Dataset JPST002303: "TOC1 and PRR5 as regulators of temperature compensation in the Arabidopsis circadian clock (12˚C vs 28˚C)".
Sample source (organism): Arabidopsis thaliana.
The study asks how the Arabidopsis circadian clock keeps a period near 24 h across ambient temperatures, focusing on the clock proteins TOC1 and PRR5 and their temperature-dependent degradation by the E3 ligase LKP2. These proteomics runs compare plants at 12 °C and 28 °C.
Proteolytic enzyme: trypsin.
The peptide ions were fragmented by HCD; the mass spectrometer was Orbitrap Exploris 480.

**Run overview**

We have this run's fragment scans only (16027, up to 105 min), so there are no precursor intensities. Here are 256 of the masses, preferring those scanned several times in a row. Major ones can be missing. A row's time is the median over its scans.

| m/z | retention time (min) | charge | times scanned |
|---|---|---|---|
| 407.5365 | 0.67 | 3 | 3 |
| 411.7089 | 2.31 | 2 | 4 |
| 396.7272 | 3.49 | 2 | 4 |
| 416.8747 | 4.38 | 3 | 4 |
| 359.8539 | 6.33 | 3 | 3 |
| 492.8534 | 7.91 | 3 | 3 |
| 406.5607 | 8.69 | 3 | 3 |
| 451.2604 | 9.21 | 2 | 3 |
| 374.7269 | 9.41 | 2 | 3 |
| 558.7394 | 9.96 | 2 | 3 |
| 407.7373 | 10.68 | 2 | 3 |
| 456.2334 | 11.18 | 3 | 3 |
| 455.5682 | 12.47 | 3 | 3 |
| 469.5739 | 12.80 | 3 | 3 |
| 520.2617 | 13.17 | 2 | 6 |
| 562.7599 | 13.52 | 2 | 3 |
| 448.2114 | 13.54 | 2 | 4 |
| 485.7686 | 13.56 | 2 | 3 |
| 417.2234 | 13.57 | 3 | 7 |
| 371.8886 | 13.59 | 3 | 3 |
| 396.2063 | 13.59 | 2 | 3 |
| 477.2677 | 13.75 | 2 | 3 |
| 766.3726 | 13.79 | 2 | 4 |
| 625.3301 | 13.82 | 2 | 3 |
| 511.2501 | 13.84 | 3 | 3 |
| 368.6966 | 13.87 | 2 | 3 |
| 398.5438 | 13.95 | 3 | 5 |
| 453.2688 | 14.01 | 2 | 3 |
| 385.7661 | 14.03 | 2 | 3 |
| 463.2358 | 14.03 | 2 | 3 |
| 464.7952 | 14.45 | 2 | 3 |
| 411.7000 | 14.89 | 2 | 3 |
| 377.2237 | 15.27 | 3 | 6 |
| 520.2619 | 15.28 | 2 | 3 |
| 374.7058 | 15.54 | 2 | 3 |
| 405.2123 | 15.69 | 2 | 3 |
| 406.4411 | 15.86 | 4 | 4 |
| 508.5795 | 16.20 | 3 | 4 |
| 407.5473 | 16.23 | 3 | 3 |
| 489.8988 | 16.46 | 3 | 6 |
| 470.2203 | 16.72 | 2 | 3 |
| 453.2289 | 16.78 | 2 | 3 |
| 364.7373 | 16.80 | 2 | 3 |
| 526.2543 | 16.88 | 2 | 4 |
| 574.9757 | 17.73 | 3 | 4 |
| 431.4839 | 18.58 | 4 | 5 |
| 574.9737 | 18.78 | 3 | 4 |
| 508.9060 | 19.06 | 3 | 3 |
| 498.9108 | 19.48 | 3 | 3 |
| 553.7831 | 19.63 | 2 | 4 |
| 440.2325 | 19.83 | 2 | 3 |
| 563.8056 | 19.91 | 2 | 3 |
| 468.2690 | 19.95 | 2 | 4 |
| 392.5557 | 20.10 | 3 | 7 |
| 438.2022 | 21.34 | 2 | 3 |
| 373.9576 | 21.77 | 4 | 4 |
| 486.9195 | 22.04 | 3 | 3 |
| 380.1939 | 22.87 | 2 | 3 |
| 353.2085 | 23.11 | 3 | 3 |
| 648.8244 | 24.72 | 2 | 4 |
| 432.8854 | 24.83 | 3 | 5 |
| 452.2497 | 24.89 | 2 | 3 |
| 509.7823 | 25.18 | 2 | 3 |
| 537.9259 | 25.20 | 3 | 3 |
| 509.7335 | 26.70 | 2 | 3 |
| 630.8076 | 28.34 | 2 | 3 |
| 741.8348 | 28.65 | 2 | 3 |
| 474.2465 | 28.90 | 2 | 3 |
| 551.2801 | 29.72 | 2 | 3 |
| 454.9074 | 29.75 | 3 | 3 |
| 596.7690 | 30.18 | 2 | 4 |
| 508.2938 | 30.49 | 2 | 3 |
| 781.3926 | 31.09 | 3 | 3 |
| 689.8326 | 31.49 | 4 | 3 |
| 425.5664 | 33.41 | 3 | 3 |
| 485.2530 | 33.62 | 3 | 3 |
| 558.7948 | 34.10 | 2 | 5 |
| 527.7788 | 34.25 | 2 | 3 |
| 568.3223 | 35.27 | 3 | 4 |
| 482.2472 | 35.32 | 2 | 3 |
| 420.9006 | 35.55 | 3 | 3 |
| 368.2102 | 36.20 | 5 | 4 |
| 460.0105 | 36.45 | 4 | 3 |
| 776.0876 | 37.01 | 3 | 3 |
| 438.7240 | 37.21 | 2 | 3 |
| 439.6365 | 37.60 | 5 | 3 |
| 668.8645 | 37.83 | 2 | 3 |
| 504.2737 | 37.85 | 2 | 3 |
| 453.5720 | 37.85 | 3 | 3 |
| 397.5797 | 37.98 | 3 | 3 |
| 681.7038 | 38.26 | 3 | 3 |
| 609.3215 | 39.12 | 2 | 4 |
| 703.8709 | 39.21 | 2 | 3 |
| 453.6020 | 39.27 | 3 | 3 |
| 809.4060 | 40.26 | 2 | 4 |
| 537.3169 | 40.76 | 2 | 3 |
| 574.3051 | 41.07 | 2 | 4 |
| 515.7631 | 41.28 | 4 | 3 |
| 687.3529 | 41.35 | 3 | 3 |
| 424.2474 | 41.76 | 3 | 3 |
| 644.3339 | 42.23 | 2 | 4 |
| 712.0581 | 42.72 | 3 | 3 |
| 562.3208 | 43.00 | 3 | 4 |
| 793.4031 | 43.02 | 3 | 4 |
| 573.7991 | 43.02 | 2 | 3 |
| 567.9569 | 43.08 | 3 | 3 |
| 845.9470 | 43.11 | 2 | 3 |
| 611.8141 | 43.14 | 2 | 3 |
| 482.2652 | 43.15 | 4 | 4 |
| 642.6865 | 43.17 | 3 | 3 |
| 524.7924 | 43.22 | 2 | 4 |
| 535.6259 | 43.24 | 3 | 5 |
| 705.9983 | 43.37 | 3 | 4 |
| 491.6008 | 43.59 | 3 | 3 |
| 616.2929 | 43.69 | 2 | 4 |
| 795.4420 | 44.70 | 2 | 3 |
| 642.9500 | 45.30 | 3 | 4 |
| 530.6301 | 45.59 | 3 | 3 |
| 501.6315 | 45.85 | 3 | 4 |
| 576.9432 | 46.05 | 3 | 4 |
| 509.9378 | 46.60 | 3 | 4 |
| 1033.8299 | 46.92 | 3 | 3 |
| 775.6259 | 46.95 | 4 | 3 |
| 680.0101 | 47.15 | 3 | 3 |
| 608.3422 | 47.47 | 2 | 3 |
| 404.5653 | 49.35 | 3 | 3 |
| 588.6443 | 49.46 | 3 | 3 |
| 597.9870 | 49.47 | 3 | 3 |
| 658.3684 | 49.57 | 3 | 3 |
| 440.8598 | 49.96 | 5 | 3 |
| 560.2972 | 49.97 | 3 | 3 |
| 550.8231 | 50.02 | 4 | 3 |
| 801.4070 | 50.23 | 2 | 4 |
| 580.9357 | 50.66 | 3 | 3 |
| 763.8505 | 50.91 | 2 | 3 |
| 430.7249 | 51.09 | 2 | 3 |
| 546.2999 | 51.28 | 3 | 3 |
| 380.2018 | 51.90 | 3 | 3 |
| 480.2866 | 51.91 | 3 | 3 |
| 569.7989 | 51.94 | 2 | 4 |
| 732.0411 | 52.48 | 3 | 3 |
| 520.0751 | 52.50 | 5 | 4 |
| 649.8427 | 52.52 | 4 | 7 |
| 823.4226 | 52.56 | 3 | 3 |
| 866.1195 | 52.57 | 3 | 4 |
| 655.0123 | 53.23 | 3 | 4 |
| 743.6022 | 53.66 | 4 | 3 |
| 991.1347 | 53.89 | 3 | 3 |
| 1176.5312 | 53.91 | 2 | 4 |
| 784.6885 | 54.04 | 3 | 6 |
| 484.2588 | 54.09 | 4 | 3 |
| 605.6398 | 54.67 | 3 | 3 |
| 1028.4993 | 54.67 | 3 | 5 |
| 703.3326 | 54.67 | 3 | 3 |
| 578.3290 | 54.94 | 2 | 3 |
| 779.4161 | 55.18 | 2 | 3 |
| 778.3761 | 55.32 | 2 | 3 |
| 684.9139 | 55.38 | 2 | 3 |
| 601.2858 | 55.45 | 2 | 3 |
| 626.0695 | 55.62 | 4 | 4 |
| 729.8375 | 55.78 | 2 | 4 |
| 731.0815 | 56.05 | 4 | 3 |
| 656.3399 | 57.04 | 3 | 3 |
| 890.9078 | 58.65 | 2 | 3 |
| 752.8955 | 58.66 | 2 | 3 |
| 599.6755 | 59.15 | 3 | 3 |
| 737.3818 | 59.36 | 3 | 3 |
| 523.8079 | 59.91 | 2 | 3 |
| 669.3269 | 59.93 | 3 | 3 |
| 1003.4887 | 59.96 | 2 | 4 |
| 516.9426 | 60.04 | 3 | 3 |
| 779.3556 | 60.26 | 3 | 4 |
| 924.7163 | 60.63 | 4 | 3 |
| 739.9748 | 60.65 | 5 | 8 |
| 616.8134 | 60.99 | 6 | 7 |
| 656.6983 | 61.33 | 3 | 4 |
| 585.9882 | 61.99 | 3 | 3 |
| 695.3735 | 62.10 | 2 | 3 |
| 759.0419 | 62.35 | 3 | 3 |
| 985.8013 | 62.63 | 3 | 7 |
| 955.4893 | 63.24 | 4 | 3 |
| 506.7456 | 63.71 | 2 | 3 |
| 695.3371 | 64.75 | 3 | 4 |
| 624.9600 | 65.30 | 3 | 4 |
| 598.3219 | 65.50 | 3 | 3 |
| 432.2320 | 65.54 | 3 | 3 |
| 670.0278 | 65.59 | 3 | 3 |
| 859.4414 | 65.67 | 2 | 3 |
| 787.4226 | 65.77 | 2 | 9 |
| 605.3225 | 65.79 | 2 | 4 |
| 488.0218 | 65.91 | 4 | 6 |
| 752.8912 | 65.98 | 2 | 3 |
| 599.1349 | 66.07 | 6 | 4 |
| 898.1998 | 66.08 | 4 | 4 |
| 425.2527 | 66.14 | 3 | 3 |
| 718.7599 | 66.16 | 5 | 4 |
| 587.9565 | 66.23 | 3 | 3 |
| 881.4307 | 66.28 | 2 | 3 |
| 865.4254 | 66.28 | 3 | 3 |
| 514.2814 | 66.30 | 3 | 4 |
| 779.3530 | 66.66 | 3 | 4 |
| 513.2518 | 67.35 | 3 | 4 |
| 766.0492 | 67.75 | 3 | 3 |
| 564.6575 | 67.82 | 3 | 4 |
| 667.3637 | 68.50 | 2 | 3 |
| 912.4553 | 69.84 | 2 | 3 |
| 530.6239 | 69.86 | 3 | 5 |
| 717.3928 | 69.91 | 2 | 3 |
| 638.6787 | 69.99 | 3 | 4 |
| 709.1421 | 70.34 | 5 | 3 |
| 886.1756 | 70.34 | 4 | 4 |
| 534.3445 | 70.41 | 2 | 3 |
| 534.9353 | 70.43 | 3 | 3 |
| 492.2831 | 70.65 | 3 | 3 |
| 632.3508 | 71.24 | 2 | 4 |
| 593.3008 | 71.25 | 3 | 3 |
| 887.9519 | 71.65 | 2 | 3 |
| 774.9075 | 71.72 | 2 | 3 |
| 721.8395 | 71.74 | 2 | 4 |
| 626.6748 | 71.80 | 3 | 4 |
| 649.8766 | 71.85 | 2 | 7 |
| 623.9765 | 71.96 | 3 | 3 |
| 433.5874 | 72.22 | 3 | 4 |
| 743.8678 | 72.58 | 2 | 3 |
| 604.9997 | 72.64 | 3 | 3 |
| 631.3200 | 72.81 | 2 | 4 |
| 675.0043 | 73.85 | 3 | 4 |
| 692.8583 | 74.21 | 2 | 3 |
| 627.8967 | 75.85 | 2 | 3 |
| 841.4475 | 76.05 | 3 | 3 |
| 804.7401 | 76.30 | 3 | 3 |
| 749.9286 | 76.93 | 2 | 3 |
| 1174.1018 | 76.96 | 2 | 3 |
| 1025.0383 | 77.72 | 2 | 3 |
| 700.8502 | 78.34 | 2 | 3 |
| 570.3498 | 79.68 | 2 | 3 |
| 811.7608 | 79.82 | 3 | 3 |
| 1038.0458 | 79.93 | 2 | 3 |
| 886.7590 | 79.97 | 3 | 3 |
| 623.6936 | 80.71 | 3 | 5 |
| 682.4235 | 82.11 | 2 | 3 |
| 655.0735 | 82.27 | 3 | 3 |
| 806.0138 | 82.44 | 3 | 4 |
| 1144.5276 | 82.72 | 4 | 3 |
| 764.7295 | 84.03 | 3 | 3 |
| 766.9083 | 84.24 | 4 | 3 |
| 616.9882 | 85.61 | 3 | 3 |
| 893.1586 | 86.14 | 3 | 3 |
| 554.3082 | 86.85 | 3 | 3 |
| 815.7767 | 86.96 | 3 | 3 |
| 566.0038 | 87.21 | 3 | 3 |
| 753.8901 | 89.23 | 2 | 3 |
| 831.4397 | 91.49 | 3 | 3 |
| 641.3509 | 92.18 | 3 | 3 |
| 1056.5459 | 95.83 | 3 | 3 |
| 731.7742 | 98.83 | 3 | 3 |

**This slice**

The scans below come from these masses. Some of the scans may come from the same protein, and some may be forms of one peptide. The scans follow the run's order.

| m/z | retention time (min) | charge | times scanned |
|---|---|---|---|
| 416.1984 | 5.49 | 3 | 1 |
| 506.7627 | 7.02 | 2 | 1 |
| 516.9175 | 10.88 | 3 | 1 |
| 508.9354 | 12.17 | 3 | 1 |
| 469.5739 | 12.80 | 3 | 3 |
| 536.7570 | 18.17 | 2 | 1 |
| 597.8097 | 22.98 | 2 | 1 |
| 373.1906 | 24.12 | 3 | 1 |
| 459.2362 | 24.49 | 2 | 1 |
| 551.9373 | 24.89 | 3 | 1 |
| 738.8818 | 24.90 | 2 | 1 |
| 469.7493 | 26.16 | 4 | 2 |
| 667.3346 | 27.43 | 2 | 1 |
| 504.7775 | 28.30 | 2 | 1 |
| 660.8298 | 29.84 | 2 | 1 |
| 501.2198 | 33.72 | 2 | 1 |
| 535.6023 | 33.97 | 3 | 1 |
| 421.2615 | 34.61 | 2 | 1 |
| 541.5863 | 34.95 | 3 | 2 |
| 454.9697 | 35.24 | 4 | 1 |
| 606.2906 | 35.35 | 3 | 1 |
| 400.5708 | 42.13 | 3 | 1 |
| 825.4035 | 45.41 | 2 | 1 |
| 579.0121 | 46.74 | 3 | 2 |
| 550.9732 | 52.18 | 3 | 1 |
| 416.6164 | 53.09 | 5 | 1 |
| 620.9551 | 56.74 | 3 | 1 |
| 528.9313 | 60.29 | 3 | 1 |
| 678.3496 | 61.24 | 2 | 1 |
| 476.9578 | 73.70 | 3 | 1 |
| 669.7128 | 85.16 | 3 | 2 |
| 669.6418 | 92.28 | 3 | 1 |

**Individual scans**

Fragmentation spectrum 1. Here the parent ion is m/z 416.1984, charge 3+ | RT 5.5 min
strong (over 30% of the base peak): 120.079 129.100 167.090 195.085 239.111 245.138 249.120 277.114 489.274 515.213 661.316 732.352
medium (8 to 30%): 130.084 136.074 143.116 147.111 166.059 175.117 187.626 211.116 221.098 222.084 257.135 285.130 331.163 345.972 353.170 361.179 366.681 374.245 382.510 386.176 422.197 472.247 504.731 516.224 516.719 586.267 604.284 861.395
Call: THFEAGDDRAK (confidence 0.99)
From: Photosystem I reaction center subunit V, chloroplastic (PSAG, Q9S7N7)
Peak assignments:
y1: 147.111
y3: 374.245
y3^2: 187.626
y4: 489.274
y4^2: 245.138
y6: 661.316
y6^2: 331.163
y7: 732.352
y7^2: 366.681
y8: 861.395
y9^2: 504.731
y10^3: 382.510
b2: 239.111
b3: 386.176
b9^2: 515.213
y1-H2O: 129.100
y1-NH3: 130.084
y4-NH3: 472.247
y8-H2O^2: 422.197
b2-H2O: 221.098
a2: 211.116
FE-CO internal: 249.120
HF-CO internal: 257.135
FE internal: 277.114
HF internal: 285.130
immonium F: 120.079

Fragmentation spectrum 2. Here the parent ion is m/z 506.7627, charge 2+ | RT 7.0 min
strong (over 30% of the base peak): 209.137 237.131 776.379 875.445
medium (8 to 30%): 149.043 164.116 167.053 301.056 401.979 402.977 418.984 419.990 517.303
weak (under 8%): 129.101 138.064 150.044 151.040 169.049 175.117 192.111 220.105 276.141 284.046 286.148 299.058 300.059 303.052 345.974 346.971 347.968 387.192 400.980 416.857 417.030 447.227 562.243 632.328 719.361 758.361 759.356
Call: HVGSDLTQR (confidence 0.99)
From: Probable mitochondrial-processing peptidase subunit beta, mitochondrial (MPPbeta, Q42290)
Peak assignments:
y1: 175.117
y4: 517.303
y5: 632.328
y6: 719.361
y7: 776.379
y8: 875.445
b2: 237.131
y2-NH3: 286.148
y3-NH3: 387.192
y7-NH3: 759.356
b3-H2O: 276.141
a2: 209.137

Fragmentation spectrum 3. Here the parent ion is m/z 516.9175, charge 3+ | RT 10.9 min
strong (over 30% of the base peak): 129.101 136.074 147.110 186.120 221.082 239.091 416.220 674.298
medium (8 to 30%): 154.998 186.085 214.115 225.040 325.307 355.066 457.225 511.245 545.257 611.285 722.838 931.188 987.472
Call: NVNAYGQKEEGPSR (confidence 0.90)
From: Similarity to unknown protein (Q9FGX7)
Peak assignments:
y4: 416.220
y5: 545.257
y6: 674.298
y9: 987.472
y11^2: 611.285
b2: 214.115
a2: 186.120
NA internal: 186.085
immonium Y: 136.074

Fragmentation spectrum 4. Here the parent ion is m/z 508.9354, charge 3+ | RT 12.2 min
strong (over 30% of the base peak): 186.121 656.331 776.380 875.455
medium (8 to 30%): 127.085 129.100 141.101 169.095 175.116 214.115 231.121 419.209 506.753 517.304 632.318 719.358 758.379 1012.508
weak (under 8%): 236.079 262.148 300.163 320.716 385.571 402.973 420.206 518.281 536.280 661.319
Against scan 2, this peptide measures about 512.27 Da heavier. Shared peaks include that scan's y1, y4, y6, y7 and y8.
Call: NVGGGKHVGSDLTQR (confidence 0.99)
From: Probable mitochondrial-processing peptidase subunit beta, mitochondrial (MPPbeta, Q42290)
Peak assignments:
y1: 175.116
y4: 517.304
y6: 719.358
y7: 776.380
y8: 875.455
y9: 1012.508
y9^2: 506.753
y13^2: 656.331
b2: 214.115
y7-H2O: 758.379
b7-H2O: 632.318
a2: 186.121
GGGK internal: 300.163

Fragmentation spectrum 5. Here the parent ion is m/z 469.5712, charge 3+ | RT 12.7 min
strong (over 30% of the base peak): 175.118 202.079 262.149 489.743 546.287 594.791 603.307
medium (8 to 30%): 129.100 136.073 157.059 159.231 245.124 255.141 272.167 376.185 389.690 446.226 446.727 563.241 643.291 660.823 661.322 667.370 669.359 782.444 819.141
Call: SNNLSIRGESSSR (confidence 0.99)
From: RING-type E3 ubiquitin transferase (AT9943_LOCUS8721, A0A7G2EG31)
Peak assignments:
y1: 175.118
y2: 262.149
y7^2: 389.690
y8^2: 446.226
y9^2: 489.743
y10^2: 546.287
y11^2: 603.307
b2: 202.079
y2-NH3: 245.124
y11-NH3^2: 594.791

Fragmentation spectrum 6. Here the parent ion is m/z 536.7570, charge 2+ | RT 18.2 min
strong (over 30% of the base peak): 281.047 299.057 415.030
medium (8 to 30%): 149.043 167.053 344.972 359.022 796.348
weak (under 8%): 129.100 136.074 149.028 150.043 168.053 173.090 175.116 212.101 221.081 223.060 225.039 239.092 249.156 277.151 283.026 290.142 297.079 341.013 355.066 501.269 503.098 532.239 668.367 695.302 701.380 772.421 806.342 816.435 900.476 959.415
Call: IYTYNQDR (confidence 0.90)
From: AAA-ATPase At1g43910 (At1g43910, Q9LP11)
Peak assignments:
y1: 175.116
y2: 290.142
y4: 532.239
y5: 695.302
y6: 796.348
y7: 959.415
b2: 277.151
a2: 249.156
immonium Y: 136.074

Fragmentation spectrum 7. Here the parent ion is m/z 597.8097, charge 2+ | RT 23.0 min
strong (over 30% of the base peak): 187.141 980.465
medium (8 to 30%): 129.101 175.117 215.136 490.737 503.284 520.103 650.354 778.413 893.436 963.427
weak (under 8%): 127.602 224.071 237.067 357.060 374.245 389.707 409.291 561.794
Call: TLSDQFEAKR (confidence 0.99)
From: Large ribosomal subunit protein eL19x (RPL19A, Q9SRX2) (or a close relative)
Peak assignments:
y1: 175.117
y3: 374.245
y4: 503.284
y5: 650.354
y6: 778.413
y6^2: 389.707
y7: 893.436
y8: 980.465
y8^2: 490.737
b2: 215.136
a2: 187.141

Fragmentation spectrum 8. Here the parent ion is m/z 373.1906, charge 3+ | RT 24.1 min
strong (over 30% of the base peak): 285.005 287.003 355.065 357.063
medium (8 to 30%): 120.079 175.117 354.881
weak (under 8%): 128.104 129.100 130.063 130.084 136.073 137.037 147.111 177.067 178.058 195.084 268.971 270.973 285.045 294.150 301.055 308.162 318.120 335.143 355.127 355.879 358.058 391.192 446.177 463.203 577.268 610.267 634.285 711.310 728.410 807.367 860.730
Call: VGHLTFQC(cam)R (confidence 0.90)
From: CAX-interacting protein 4 (CXIP4, Q84Y18)
Peak assignments:
y1: 175.117
y2: 335.143
y3: 463.203
y4: 610.267
y5: 711.310
b3: 294.150
y2-NH3: 318.120
y3-NH3: 446.177
y6-NH3: 807.367
a2: 129.100
immonium F: 120.079

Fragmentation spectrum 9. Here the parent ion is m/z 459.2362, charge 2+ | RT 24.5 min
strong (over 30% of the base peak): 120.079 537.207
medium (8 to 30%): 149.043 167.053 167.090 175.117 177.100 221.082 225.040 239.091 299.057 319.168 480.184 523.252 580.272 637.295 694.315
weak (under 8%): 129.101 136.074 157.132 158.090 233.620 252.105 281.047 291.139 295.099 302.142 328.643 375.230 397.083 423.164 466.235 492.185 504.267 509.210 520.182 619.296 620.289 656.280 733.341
Call: no confident match

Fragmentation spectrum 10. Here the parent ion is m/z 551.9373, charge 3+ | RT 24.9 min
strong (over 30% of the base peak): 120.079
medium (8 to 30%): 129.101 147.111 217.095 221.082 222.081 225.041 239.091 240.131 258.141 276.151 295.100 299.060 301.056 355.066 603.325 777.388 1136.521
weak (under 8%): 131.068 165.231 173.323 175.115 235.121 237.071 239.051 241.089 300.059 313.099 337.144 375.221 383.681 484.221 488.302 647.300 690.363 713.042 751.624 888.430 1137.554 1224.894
Call: FNQKETESSDLVEK (confidence 0.99)
From: WIT1/2 N-terminal helical bundle domain-containing protein (AXX17_At2g28560, A0A178VW20)
Peak assignments:
y1: 147.111
y2: 276.151
y3: 375.221
y4: 488.302
y5: 603.325
y6: 690.363
y7: 777.388
y10: 1136.521
b5: 647.300
y1-H2O: 129.101
y2-H2O: 258.141
y8-H2O: 888.430
immonium F: 120.079

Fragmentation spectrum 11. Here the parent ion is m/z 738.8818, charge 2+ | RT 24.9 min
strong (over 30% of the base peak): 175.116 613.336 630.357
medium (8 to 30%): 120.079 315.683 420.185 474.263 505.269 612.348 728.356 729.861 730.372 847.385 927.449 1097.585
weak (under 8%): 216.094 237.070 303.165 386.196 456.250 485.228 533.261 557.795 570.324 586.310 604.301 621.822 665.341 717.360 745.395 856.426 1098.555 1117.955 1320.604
Call: FSQGLAQDPTTRR (confidence 0.99)
From: Photosystem I P700 chlorophyll a apoprotein A2 (psaB, P56767)
Peak assignments:
y1: 175.116
y5: 630.357
y6: 745.395
y10^2: 557.795
y11^2: 621.822
y12^2: 665.341
b4: 420.185
b5: 533.261
b6: 604.301
b8: 847.385
y5-H2O: 612.348
y5-NH3: 613.336
y6-NH3: 728.356
y7-NH3: 856.426
y8-NH3: 927.449
a5: 505.269
precursor-H2O^2: 729.861
precursor-NH3^2: 730.372
SQ internal: 216.094
SQGL internal: 386.196
PTTR internal: 456.250
immonium F: 120.079

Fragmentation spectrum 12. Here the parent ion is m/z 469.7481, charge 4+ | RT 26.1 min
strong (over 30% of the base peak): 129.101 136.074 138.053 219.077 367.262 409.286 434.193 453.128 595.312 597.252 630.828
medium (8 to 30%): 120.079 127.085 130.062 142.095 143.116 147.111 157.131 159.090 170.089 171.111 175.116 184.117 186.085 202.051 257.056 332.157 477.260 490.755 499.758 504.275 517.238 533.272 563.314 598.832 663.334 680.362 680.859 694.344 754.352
Call: AM(ox)IGQVAGGGRTEKPM(ox)LK (confidence 0.90)
From: Large ribosomal subunit protein uL2z (RPL8A, P46286) (or a close relative)
Peak assignments:
y1: 147.111
y4: 504.275
y11^2: 595.312
y12^2: 630.828
y13^2: 680.362
b2: 219.077
b3: 332.157
b5: 517.238
y1-H2O: 129.101
y11-CH4SO^2: 563.314
y12-CH4SO^2: 598.832
y13^2 isotope: 680.859

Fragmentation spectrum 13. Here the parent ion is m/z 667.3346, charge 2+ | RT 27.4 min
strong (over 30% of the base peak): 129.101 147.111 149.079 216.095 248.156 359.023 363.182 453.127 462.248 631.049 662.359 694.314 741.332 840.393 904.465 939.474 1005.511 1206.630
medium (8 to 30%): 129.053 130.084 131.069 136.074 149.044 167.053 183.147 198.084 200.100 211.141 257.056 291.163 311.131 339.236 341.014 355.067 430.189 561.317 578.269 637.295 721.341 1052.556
Call: (ac)-ASQTNQTVVDTK (confidence 0.99)
From: Uncharacterized protein (At2g21640, A0A178VU05)
Peak assignments:
y1: 147.111
y2: 248.156
y3: 363.182
y4: 462.248
y5: 561.317
y6: 662.359
y8: 904.465
y9: 1005.511
b4: 430.189
y1-H2O: 129.101
y1-NH3: 130.084
b3-H2O: 311.131
Probably co-isolated: KGPLVVYGTEGSK, charge 2, m/z 667.87; its peaks: y3 291.163, y6 578.269, y7 741.332, y10 1052.556

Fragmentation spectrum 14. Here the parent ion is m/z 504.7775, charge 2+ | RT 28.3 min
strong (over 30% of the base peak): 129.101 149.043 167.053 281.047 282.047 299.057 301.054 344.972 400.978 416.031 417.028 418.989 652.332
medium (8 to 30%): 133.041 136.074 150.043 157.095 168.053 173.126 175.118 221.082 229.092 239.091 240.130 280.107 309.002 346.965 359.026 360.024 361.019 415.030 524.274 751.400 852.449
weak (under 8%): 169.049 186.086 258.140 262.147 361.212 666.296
Call: GVTVQYVSR (confidence 0.99)
From: Peroxidase 1 (PER1, P0DI10)
Peak assignments:
y1: 175.118
y2: 262.147
y3: 361.212
y4: 524.274
y5: 652.332
y6: 751.400
y7: 852.449
b2: 157.095
b3: 258.140
b3-H2O: 240.130
a2: 129.101
immonium Y: 136.074

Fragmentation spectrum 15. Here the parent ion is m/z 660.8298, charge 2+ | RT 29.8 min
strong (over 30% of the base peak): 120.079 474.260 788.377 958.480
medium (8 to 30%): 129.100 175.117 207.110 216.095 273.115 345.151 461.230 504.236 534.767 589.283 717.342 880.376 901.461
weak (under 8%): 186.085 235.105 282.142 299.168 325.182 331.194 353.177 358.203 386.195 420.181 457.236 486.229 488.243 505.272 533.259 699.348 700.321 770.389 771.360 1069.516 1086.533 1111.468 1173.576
Against scan 11, this peptide measures about 156.10 Da lighter. The peaks in common include scan 11's b4, b5 and y1. Moved by the same mass: scan 11's y5 to 474.260 (y4 here), y6 to 589.283 (y5 here).
Call: FSQGLAQDPTTR (confidence 0.99)
From: Photosystem I P700 chlorophyll a apoprotein A2 (psaB, P56767)
Peak assignments:
y1: 175.117
y4: 474.260
y5: 589.283
y6: 717.342
y7: 788.377
y8: 901.461
y9: 958.480
y10: 1086.533
y11: 1173.576
b2: 235.105
b4: 420.181
b5: 533.259
y4-NH3: 457.236
y6-NH3: 700.321
y7-NH3: 771.360
y10-NH3: 1069.516
y10-H2O^2: 534.767
b3-H2O: 345.151
a2: 207.110
a5: 505.272
QG internal: 186.085
SQ internal: 216.095
SQG internal: 273.115
QGL internal: 299.168
SQGL internal: 386.195
immonium F: 120.079

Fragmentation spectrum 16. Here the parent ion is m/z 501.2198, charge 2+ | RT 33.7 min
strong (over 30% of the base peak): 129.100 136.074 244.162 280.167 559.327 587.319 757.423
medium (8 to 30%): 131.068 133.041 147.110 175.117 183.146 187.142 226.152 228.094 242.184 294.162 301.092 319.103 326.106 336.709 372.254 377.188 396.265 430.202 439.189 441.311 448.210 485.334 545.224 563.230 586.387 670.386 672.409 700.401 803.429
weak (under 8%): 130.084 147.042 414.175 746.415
Call: unidentified

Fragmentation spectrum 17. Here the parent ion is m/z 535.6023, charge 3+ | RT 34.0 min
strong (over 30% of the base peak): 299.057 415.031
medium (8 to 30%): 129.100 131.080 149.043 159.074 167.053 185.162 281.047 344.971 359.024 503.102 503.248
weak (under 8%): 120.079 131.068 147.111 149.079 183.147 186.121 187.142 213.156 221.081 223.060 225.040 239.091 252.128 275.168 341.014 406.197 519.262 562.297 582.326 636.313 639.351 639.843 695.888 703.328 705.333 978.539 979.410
Call: SAEPIKFEAEPSSGR (confidence 0.90)
From: Uncharacterized protein (AXX17_At3g46660, A0A384KXG3)
Peak assignments:
y4: 406.197
y5: 503.248
y5^2: 252.128
y7: 703.328
b2: 159.074
a2: 131.080
immonium F: 120.079

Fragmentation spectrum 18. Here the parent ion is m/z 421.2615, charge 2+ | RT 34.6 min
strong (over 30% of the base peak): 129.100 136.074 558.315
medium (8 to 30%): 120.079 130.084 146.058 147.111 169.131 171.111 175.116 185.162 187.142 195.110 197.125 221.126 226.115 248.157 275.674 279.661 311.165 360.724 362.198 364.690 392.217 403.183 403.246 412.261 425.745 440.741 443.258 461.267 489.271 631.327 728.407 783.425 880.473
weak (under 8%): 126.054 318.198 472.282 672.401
Call: LGIPVNTK (confidence 0.99)
From: AAA-ATPase At1g43910 (At1g43910, Q9LP11)
Peak assignments:
y1: 147.111
y2: 248.157
y3: 362.198
y4: 461.267
y5: 558.315
y5^2: 279.661
b2: 171.111
y1-H2O: 129.100
y1-NH3: 130.084
y4-H2O: 443.258
PVN internal: 311.165

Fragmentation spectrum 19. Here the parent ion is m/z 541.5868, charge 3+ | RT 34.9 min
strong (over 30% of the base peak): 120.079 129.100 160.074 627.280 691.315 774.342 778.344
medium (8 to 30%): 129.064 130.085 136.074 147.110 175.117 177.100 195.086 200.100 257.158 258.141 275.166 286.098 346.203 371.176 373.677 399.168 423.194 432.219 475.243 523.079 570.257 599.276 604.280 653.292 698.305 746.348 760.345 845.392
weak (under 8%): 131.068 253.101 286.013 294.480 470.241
Call: GFGHVEFASSEEAQK (confidence 0.99)
From: Nucleolin 1 (NUCL1, Q9FVQ1)
Peak assignments:
y1: 147.110
y2: 275.166
y3: 346.203
y4: 475.243
y5: 604.280
y6: 691.315
y7: 778.344
b4: 399.168
b6: 627.280
b7: 774.342
b8^2: 423.194
y1-H2O: 129.100
y1-NH3: 130.085
y2-H2O: 257.158
y2-NH3: 258.141
a2: 177.100
a4: 371.176
a7: 746.348
GH internal: 195.086
AQ internal: 200.100
immonium F: 120.079

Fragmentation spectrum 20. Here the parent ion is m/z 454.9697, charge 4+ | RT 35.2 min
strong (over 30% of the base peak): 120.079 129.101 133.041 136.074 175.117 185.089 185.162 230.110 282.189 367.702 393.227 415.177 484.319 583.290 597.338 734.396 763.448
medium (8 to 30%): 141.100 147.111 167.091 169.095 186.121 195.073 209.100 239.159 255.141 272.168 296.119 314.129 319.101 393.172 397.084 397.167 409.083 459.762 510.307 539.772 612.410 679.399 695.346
Call: TQYC(cam)VSC(cam)AIHSHVVR (confidence 0.99)
From: Small ribosomal subunit protein eS26y (RPS26A, P49206) (or a close relative)
Peak assignments:
y1: 175.117
y4: 510.307
y5: 597.338
y6: 734.396
y6^2: 367.702
y8^2: 459.762
y9^2: 539.772
y10^2: 583.290
b2: 230.110
b3: 393.172
SC(cam)A internal: 319.101
immonium C(cam): 133.041
immonium Y: 136.074

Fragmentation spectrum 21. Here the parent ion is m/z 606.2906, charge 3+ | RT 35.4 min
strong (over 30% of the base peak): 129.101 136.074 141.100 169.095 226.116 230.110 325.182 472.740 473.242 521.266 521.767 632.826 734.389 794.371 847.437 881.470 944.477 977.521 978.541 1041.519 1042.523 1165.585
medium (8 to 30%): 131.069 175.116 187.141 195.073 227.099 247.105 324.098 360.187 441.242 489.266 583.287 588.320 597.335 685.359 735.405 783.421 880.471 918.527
The same neutral mass as scan 20, in a different charge state and at about the same time. Shared peaks include that scan's b2, y1, y5, y6 and y10^2.
Call: TQYC(cam)VSC(cam)AIHSHVVR (confidence 0.90)
From: Small ribosomal subunit protein eS26y (RPS26A, P49206) (or a close relative)
Peak assignments:
y1: 175.116
y5: 597.335
y6: 734.389
y8: 918.527
y10: 1165.585
y10^2: 583.287
y11^2: 632.826
y13^2: 794.371
b2: 230.110
immonium Y: 136.074

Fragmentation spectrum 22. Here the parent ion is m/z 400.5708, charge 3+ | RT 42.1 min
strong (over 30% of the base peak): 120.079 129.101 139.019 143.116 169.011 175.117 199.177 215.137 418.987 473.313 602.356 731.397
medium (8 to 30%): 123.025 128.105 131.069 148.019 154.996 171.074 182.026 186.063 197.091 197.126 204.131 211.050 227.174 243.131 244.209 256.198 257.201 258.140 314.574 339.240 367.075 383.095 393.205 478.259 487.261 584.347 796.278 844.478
Call: LIELEEGLKR (confidence 0.99)
From: WIT1/2 N-terminal helical bundle domain-containing protein (AXX17_At2g28560, A0A178VW20)
Peak assignments:
y1: 175.117
y4: 473.313
y5: 602.356
y6: 731.397
y7: 844.478
y8^2: 487.261
b2: 227.174
y5-H2O: 584.347
y8-H2O^2: 478.259
a2: 199.177

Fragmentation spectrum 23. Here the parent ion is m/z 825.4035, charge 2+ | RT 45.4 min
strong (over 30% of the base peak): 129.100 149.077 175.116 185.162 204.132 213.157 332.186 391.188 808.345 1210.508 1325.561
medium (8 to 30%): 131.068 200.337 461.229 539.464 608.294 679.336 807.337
Call: VLLNNC(cam)QEAFEGAGK (confidence 0.90)
From: Eukaryotic translation initiation factor isoform 4G-2 (EIF(ISO)4G2, O82233)
Peak assignments:
y2: 204.132
y4: 332.186
y5: 461.229
y6: 608.294
y7: 679.336
y11: 1210.508
b2: 213.157
y1-H2O: 129.100
a2: 185.162

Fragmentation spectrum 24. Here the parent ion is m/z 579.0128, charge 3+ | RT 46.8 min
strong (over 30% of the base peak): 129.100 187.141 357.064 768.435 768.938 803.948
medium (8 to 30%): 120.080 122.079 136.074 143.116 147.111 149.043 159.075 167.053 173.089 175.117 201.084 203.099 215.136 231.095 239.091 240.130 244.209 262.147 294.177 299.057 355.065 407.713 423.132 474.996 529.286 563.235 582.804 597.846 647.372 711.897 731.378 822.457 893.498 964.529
Call: KAIEVAETVRPVPGLR (confidence 0.90)
From: Large ribosomal subunit protein bL19cy (At5g47190, Q8RXX5)
Peak assignments:
y1: 175.117
y13^2: 711.897
y14^2: 768.435
b12^2: 647.372
y14^2 isotope: 768.938

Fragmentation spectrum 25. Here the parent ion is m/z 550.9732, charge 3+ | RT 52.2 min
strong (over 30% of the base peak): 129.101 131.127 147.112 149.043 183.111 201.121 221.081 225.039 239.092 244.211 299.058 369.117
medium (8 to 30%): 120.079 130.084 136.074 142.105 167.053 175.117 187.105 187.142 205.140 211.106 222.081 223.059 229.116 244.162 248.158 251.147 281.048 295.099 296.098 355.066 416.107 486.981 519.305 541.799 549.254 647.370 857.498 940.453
Call: EVVEIHSPLQTAVTK (confidence 0.90)
From: Uncharacterized protein (At2g21640, A0A178VU05)
Peak assignments:
y1: 147.112
y2: 248.158
y5: 519.305
y6: 647.370
y8: 857.498
b2: 229.116
y1-H2O: 129.101
y1-NH3: 130.084
b2-H2O: 211.106
a2: 201.121

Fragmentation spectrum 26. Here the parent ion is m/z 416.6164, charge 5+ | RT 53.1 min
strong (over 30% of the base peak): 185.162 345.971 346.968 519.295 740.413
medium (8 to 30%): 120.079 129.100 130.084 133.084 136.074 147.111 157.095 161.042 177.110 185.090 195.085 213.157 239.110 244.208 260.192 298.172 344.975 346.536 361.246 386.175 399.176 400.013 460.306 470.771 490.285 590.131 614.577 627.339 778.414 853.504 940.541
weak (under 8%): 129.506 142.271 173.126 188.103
Against scan 1, the neutral mass is about 832.47 Da heavier. The peaks in common include scan 1's b2, b3 and y1.
Call: THFEAGDDRAKEYVSLLK (confidence 0.90)
From: Photosystem I reaction center subunit V, chloroplastic (PSAG, Q9S7N7)
Peak assignments:
y1: 147.111
y2: 260.192
y4: 460.306
y8^2: 490.285
b2: 239.110
b3: 386.175
y1-H2O: 129.100
y1-NH3: 130.084
immonium F: 120.079
immonium Y: 136.074

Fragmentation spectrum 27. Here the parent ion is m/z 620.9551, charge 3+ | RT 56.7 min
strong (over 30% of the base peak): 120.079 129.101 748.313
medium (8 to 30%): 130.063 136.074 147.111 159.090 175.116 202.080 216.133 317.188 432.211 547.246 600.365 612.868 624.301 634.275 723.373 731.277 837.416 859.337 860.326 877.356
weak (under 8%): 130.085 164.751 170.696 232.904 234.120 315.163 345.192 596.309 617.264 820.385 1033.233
Call: SKGFGFVNFENSDDAAR (confidence 0.99)
From: Polyadenylate-binding protein 8 (PAB8, Q9FXA2)
Peak assignments:
y1: 175.116
y3: 317.188
y4: 432.211
y5: 547.246
y6: 634.275
y7: 748.313
y8: 877.356
b2: 216.133
b6: 624.301
b7: 723.373
b8: 837.416
y7-NH3: 731.277
y8-H2O: 859.337
y8-NH3: 860.326
b8-NH3: 820.385
a6: 596.309
NS internal: 202.080
immonium F: 120.079

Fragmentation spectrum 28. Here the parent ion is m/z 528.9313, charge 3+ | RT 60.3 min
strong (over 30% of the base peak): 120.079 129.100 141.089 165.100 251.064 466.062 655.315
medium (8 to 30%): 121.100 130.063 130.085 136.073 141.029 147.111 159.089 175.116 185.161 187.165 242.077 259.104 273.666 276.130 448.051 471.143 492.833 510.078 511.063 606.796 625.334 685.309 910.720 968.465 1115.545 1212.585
Call: FQPPFDEVALHER (confidence 0.99)
From: RING-type E3 ubiquitin transferase (AT9943_LOCUS8721, A0A7G2EG31)
Peak assignments:
y1: 175.116
y5: 625.334
y8: 968.465
y9: 1115.545
y10: 1212.585
y10^2: 606.796
y11^2: 655.315
b2: 276.130
b2-NH3: 259.104
PPFDEV internal: 685.309
immonium F: 120.079

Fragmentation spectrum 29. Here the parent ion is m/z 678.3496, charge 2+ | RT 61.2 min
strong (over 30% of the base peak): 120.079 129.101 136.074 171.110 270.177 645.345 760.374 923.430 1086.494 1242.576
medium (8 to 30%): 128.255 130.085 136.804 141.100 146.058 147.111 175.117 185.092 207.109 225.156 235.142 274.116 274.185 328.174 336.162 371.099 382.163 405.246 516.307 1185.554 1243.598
Call: IGVYYDEIEVR (confidence 0.90)
From: NDR1/HIN1-like protein 3 (NHL3, Q9FNH6)
Peak assignments:
y1: 175.117
y2: 274.185
y4: 516.307
y5: 645.345
y6: 760.374
y7: 923.430
y8: 1086.494
y9: 1185.554
y10: 1242.576
b2: 171.110
b3: 270.177
immonium Y: 136.074

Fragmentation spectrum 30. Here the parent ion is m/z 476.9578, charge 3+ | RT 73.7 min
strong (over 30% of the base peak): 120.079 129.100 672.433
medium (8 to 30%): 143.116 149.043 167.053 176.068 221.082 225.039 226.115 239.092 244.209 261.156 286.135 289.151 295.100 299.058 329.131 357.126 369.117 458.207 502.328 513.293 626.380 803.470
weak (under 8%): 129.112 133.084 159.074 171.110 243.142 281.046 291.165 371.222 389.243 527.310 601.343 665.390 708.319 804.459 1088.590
Call: VKLGDIMGLLNKK (confidence 0.98)
From: Large ribosomal subunit protein bL19cy (At5g47190, Q8RXX5)
Peak assignments:
y3: 389.243
y4: 502.328
y6: 672.433
y7: 803.470
y10: 1088.590
y11^2: 601.343
y12^2: 665.390
b5: 513.293
b6: 626.380
y1-H2O: 129.100

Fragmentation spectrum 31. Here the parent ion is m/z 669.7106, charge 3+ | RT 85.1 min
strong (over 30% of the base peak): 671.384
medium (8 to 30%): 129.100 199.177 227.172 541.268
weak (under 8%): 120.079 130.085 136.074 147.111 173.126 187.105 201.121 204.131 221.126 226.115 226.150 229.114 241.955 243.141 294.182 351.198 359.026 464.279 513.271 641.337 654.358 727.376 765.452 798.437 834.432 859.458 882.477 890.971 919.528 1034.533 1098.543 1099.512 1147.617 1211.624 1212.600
Call: ILIDVNKIDM(ox)ATTVLGFK (confidence 0.99)
From: (S)-2-hydroxy-acid oxidase (AT9943_LOCUS11023, A0A7G2EKV9)
Peak assignments:
y1: 147.111
y2: 294.182
y3: 351.198
y4: 464.279
y7: 765.452
y10: 1098.543
y11: 1211.624
y13^2: 727.376
y15^2: 834.432
y16^2: 890.971
b2: 227.172
y1-H2O: 129.100
y1-NH3: 130.085
y10-NH3^2: 541.268
y16-NH3^2: 882.477
a2: 199.177
immonium F: 120.079

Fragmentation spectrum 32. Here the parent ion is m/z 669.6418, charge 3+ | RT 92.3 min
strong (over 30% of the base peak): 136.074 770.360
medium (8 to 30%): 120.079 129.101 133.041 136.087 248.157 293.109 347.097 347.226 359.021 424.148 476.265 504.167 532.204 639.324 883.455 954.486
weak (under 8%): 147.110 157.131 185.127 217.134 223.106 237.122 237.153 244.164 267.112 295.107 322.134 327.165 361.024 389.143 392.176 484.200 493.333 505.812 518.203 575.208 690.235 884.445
Call: ADC(cam)LDDLSYAIMYEVTK (confidence 0.99)
From: Probable mitochondrial-processing peptidase subunit beta, mitochondrial (MPPbeta, Q42290)
Peak assignments:
y1: 147.110
y2: 248.157
y3: 347.226
y4: 476.265
y5: 639.324
y6: 770.360
y7: 883.455
y8: 954.486
b3: 347.097
b5: 575.208
b6: 690.235
y1-H2O: 129.101
AI-CO internal: 157.131
AI internal: 185.127
MY-CO internal: 267.112
YE internal: 293.109
MY internal: 295.107
SYA internal: 322.134
DC(cam)L internal: 389.143
YEV internal: 392.176
MYE internal: 424.148
DC(cam)LD internal: 504.167
immonium C(cam): 133.041
immonium Y: 136.074

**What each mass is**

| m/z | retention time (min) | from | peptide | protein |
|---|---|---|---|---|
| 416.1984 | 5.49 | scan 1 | THFEAGDDRAK | PSAG |
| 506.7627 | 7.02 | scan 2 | HVGSDLTQR | MPPbeta |
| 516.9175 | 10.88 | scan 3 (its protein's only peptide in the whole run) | NVNAYGQKEEGPSR | Similarity to unknown protein (Q9FGX7) (rests on one peptide) |
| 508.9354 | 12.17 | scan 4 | NVGGGKHVGSDLTQR | MPPbeta |
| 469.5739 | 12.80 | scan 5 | SNNLSIRGESSSR | RING-type E3 ubiquitin transferase (A0A7G2EG31) |
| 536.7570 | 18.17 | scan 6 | IYTYNQDR | At1g43910 |
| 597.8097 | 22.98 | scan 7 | TLSDQFEAKR | RPL19A (or a close relative) |
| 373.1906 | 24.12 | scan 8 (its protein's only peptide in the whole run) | VGHLTFQC(cam)R | CXIP4 (rests on one peptide) |
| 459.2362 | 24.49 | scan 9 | not assigned | - |
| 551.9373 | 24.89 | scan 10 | FNQKETESSDLVEK | WIT1/2 N-terminal helical bundle domain-containing protein (A0A178VW20) |
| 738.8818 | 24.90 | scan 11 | FSQGLAQDPTTRR | psaB |
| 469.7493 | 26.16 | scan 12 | AM(ox)IGQVAGGGRTEKPM(ox)LK | RPL8A (or a close relative) |
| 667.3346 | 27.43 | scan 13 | (ac)-ASQTNQTVVDTK | Uncharacterized protein (A0A178VU05) |
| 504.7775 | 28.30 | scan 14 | GVTVQYVSR | PER1 |
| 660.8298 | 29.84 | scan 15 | FSQGLAQDPTTR | psaB |
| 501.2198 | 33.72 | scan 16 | not assigned | - |
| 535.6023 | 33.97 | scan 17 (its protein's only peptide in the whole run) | SAEPIKFEAEPSSGR | Uncharacterized protein (A0A384KXG3) (rests on one peptide) |
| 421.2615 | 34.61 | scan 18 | LGIPVNTK | At1g43910 |
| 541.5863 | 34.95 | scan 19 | GFGHVEFASSEEAQK | NUCL1 |
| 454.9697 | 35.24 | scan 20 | TQYC(cam)VSC(cam)AIHSHVVR | RPS26A (or a close relative) |
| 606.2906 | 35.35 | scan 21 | TQYC(cam)VSC(cam)AIHSHVVR | RPS26A (or a close relative) |
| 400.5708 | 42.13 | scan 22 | LIELEEGLKR | WIT1/2 N-terminal helical bundle domain-containing protein (A0A178VW20) |
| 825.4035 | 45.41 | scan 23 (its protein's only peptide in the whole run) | VLLNNC(cam)QEAFEGAGK | EIF(ISO)4G2 (rests on one peptide) |
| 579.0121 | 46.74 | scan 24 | KAIEVAETVRPVPGLR | At5g47190 |
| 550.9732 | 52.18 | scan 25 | EVVEIHSPLQTAVTK | Uncharacterized protein (A0A178VU05) |
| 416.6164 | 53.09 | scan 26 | THFEAGDDRAKEYVSLLK | PSAG |
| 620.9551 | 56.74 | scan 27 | SKGFGFVNFENSDDAAR | PAB8 |
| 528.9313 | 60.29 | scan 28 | FQPPFDEVALHER | RING-type E3 ubiquitin transferase (A0A7G2EG31) |
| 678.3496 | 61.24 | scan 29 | IGVYYDEIEVR | NHL3 |
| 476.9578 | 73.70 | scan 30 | VKLGDIMGLLNKK | At5g47190 |
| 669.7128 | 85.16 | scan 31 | ILIDVNKIDM(ox)ATTVLGFK | (S)-2-hydroxy-acid oxidase (A0A7G2EKV9) |
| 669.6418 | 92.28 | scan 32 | ADC(cam)LDDLSYAIMYEVTK | MPPbeta |

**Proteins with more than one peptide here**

- Scans 1 and 26: 2 peptides of Photosystem I reaction center subunit V, chloroplastic (PSAG, Q9S7N7). These scans cover residues 103-120 of its 160 residues.
- Scans 2, 4 and 32: 3 peptides of Probable mitochondrial-processing peptidase subunit beta, mitochondrial (MPPbeta, Q42290). These scans cover residues 368-382 and 413-429 of its 531 residues.
- Scans 5 and 28: 2 peptides of RING-type E3 ubiquitin transferase (AT9943_LOCUS8721, A0A7G2EG31). These scans cover residues 254-266 and 453-465 of its 611 residues.
- Scans 6 and 18: 2 peptides of AAA-ATPase At1g43910 (At1g43910, Q9LP11). These scans cover residues 111-118 and 183-190 of its 475 residues.
- Scans 10 and 22: 2 peptides of WIT1/2 N-terminal helical bundle domain-containing protein (AXX17_At2g28560, A0A178VW20). These scans cover residues 200-209 and 934-947 of its 1333 residues.
- Scans 11 and 15: 2 peptides of Photosystem I P700 chlorophyll a apoprotein A2 (psaB, P56767). These scans cover residues 8-20 of its 734 residues.
- Scans 13 and 25: 2 peptides of Uncharacterized protein (At2g21640, A0A178VU05). These scans cover residues 2-13 and 90-104 of its 104 residues.
- Scans 24 and 30: 2 peptides of Large ribosomal subunit protein bL19cy (At5g47190, Q8RXX5). These scans cover residues 113-140 of its 229 residues.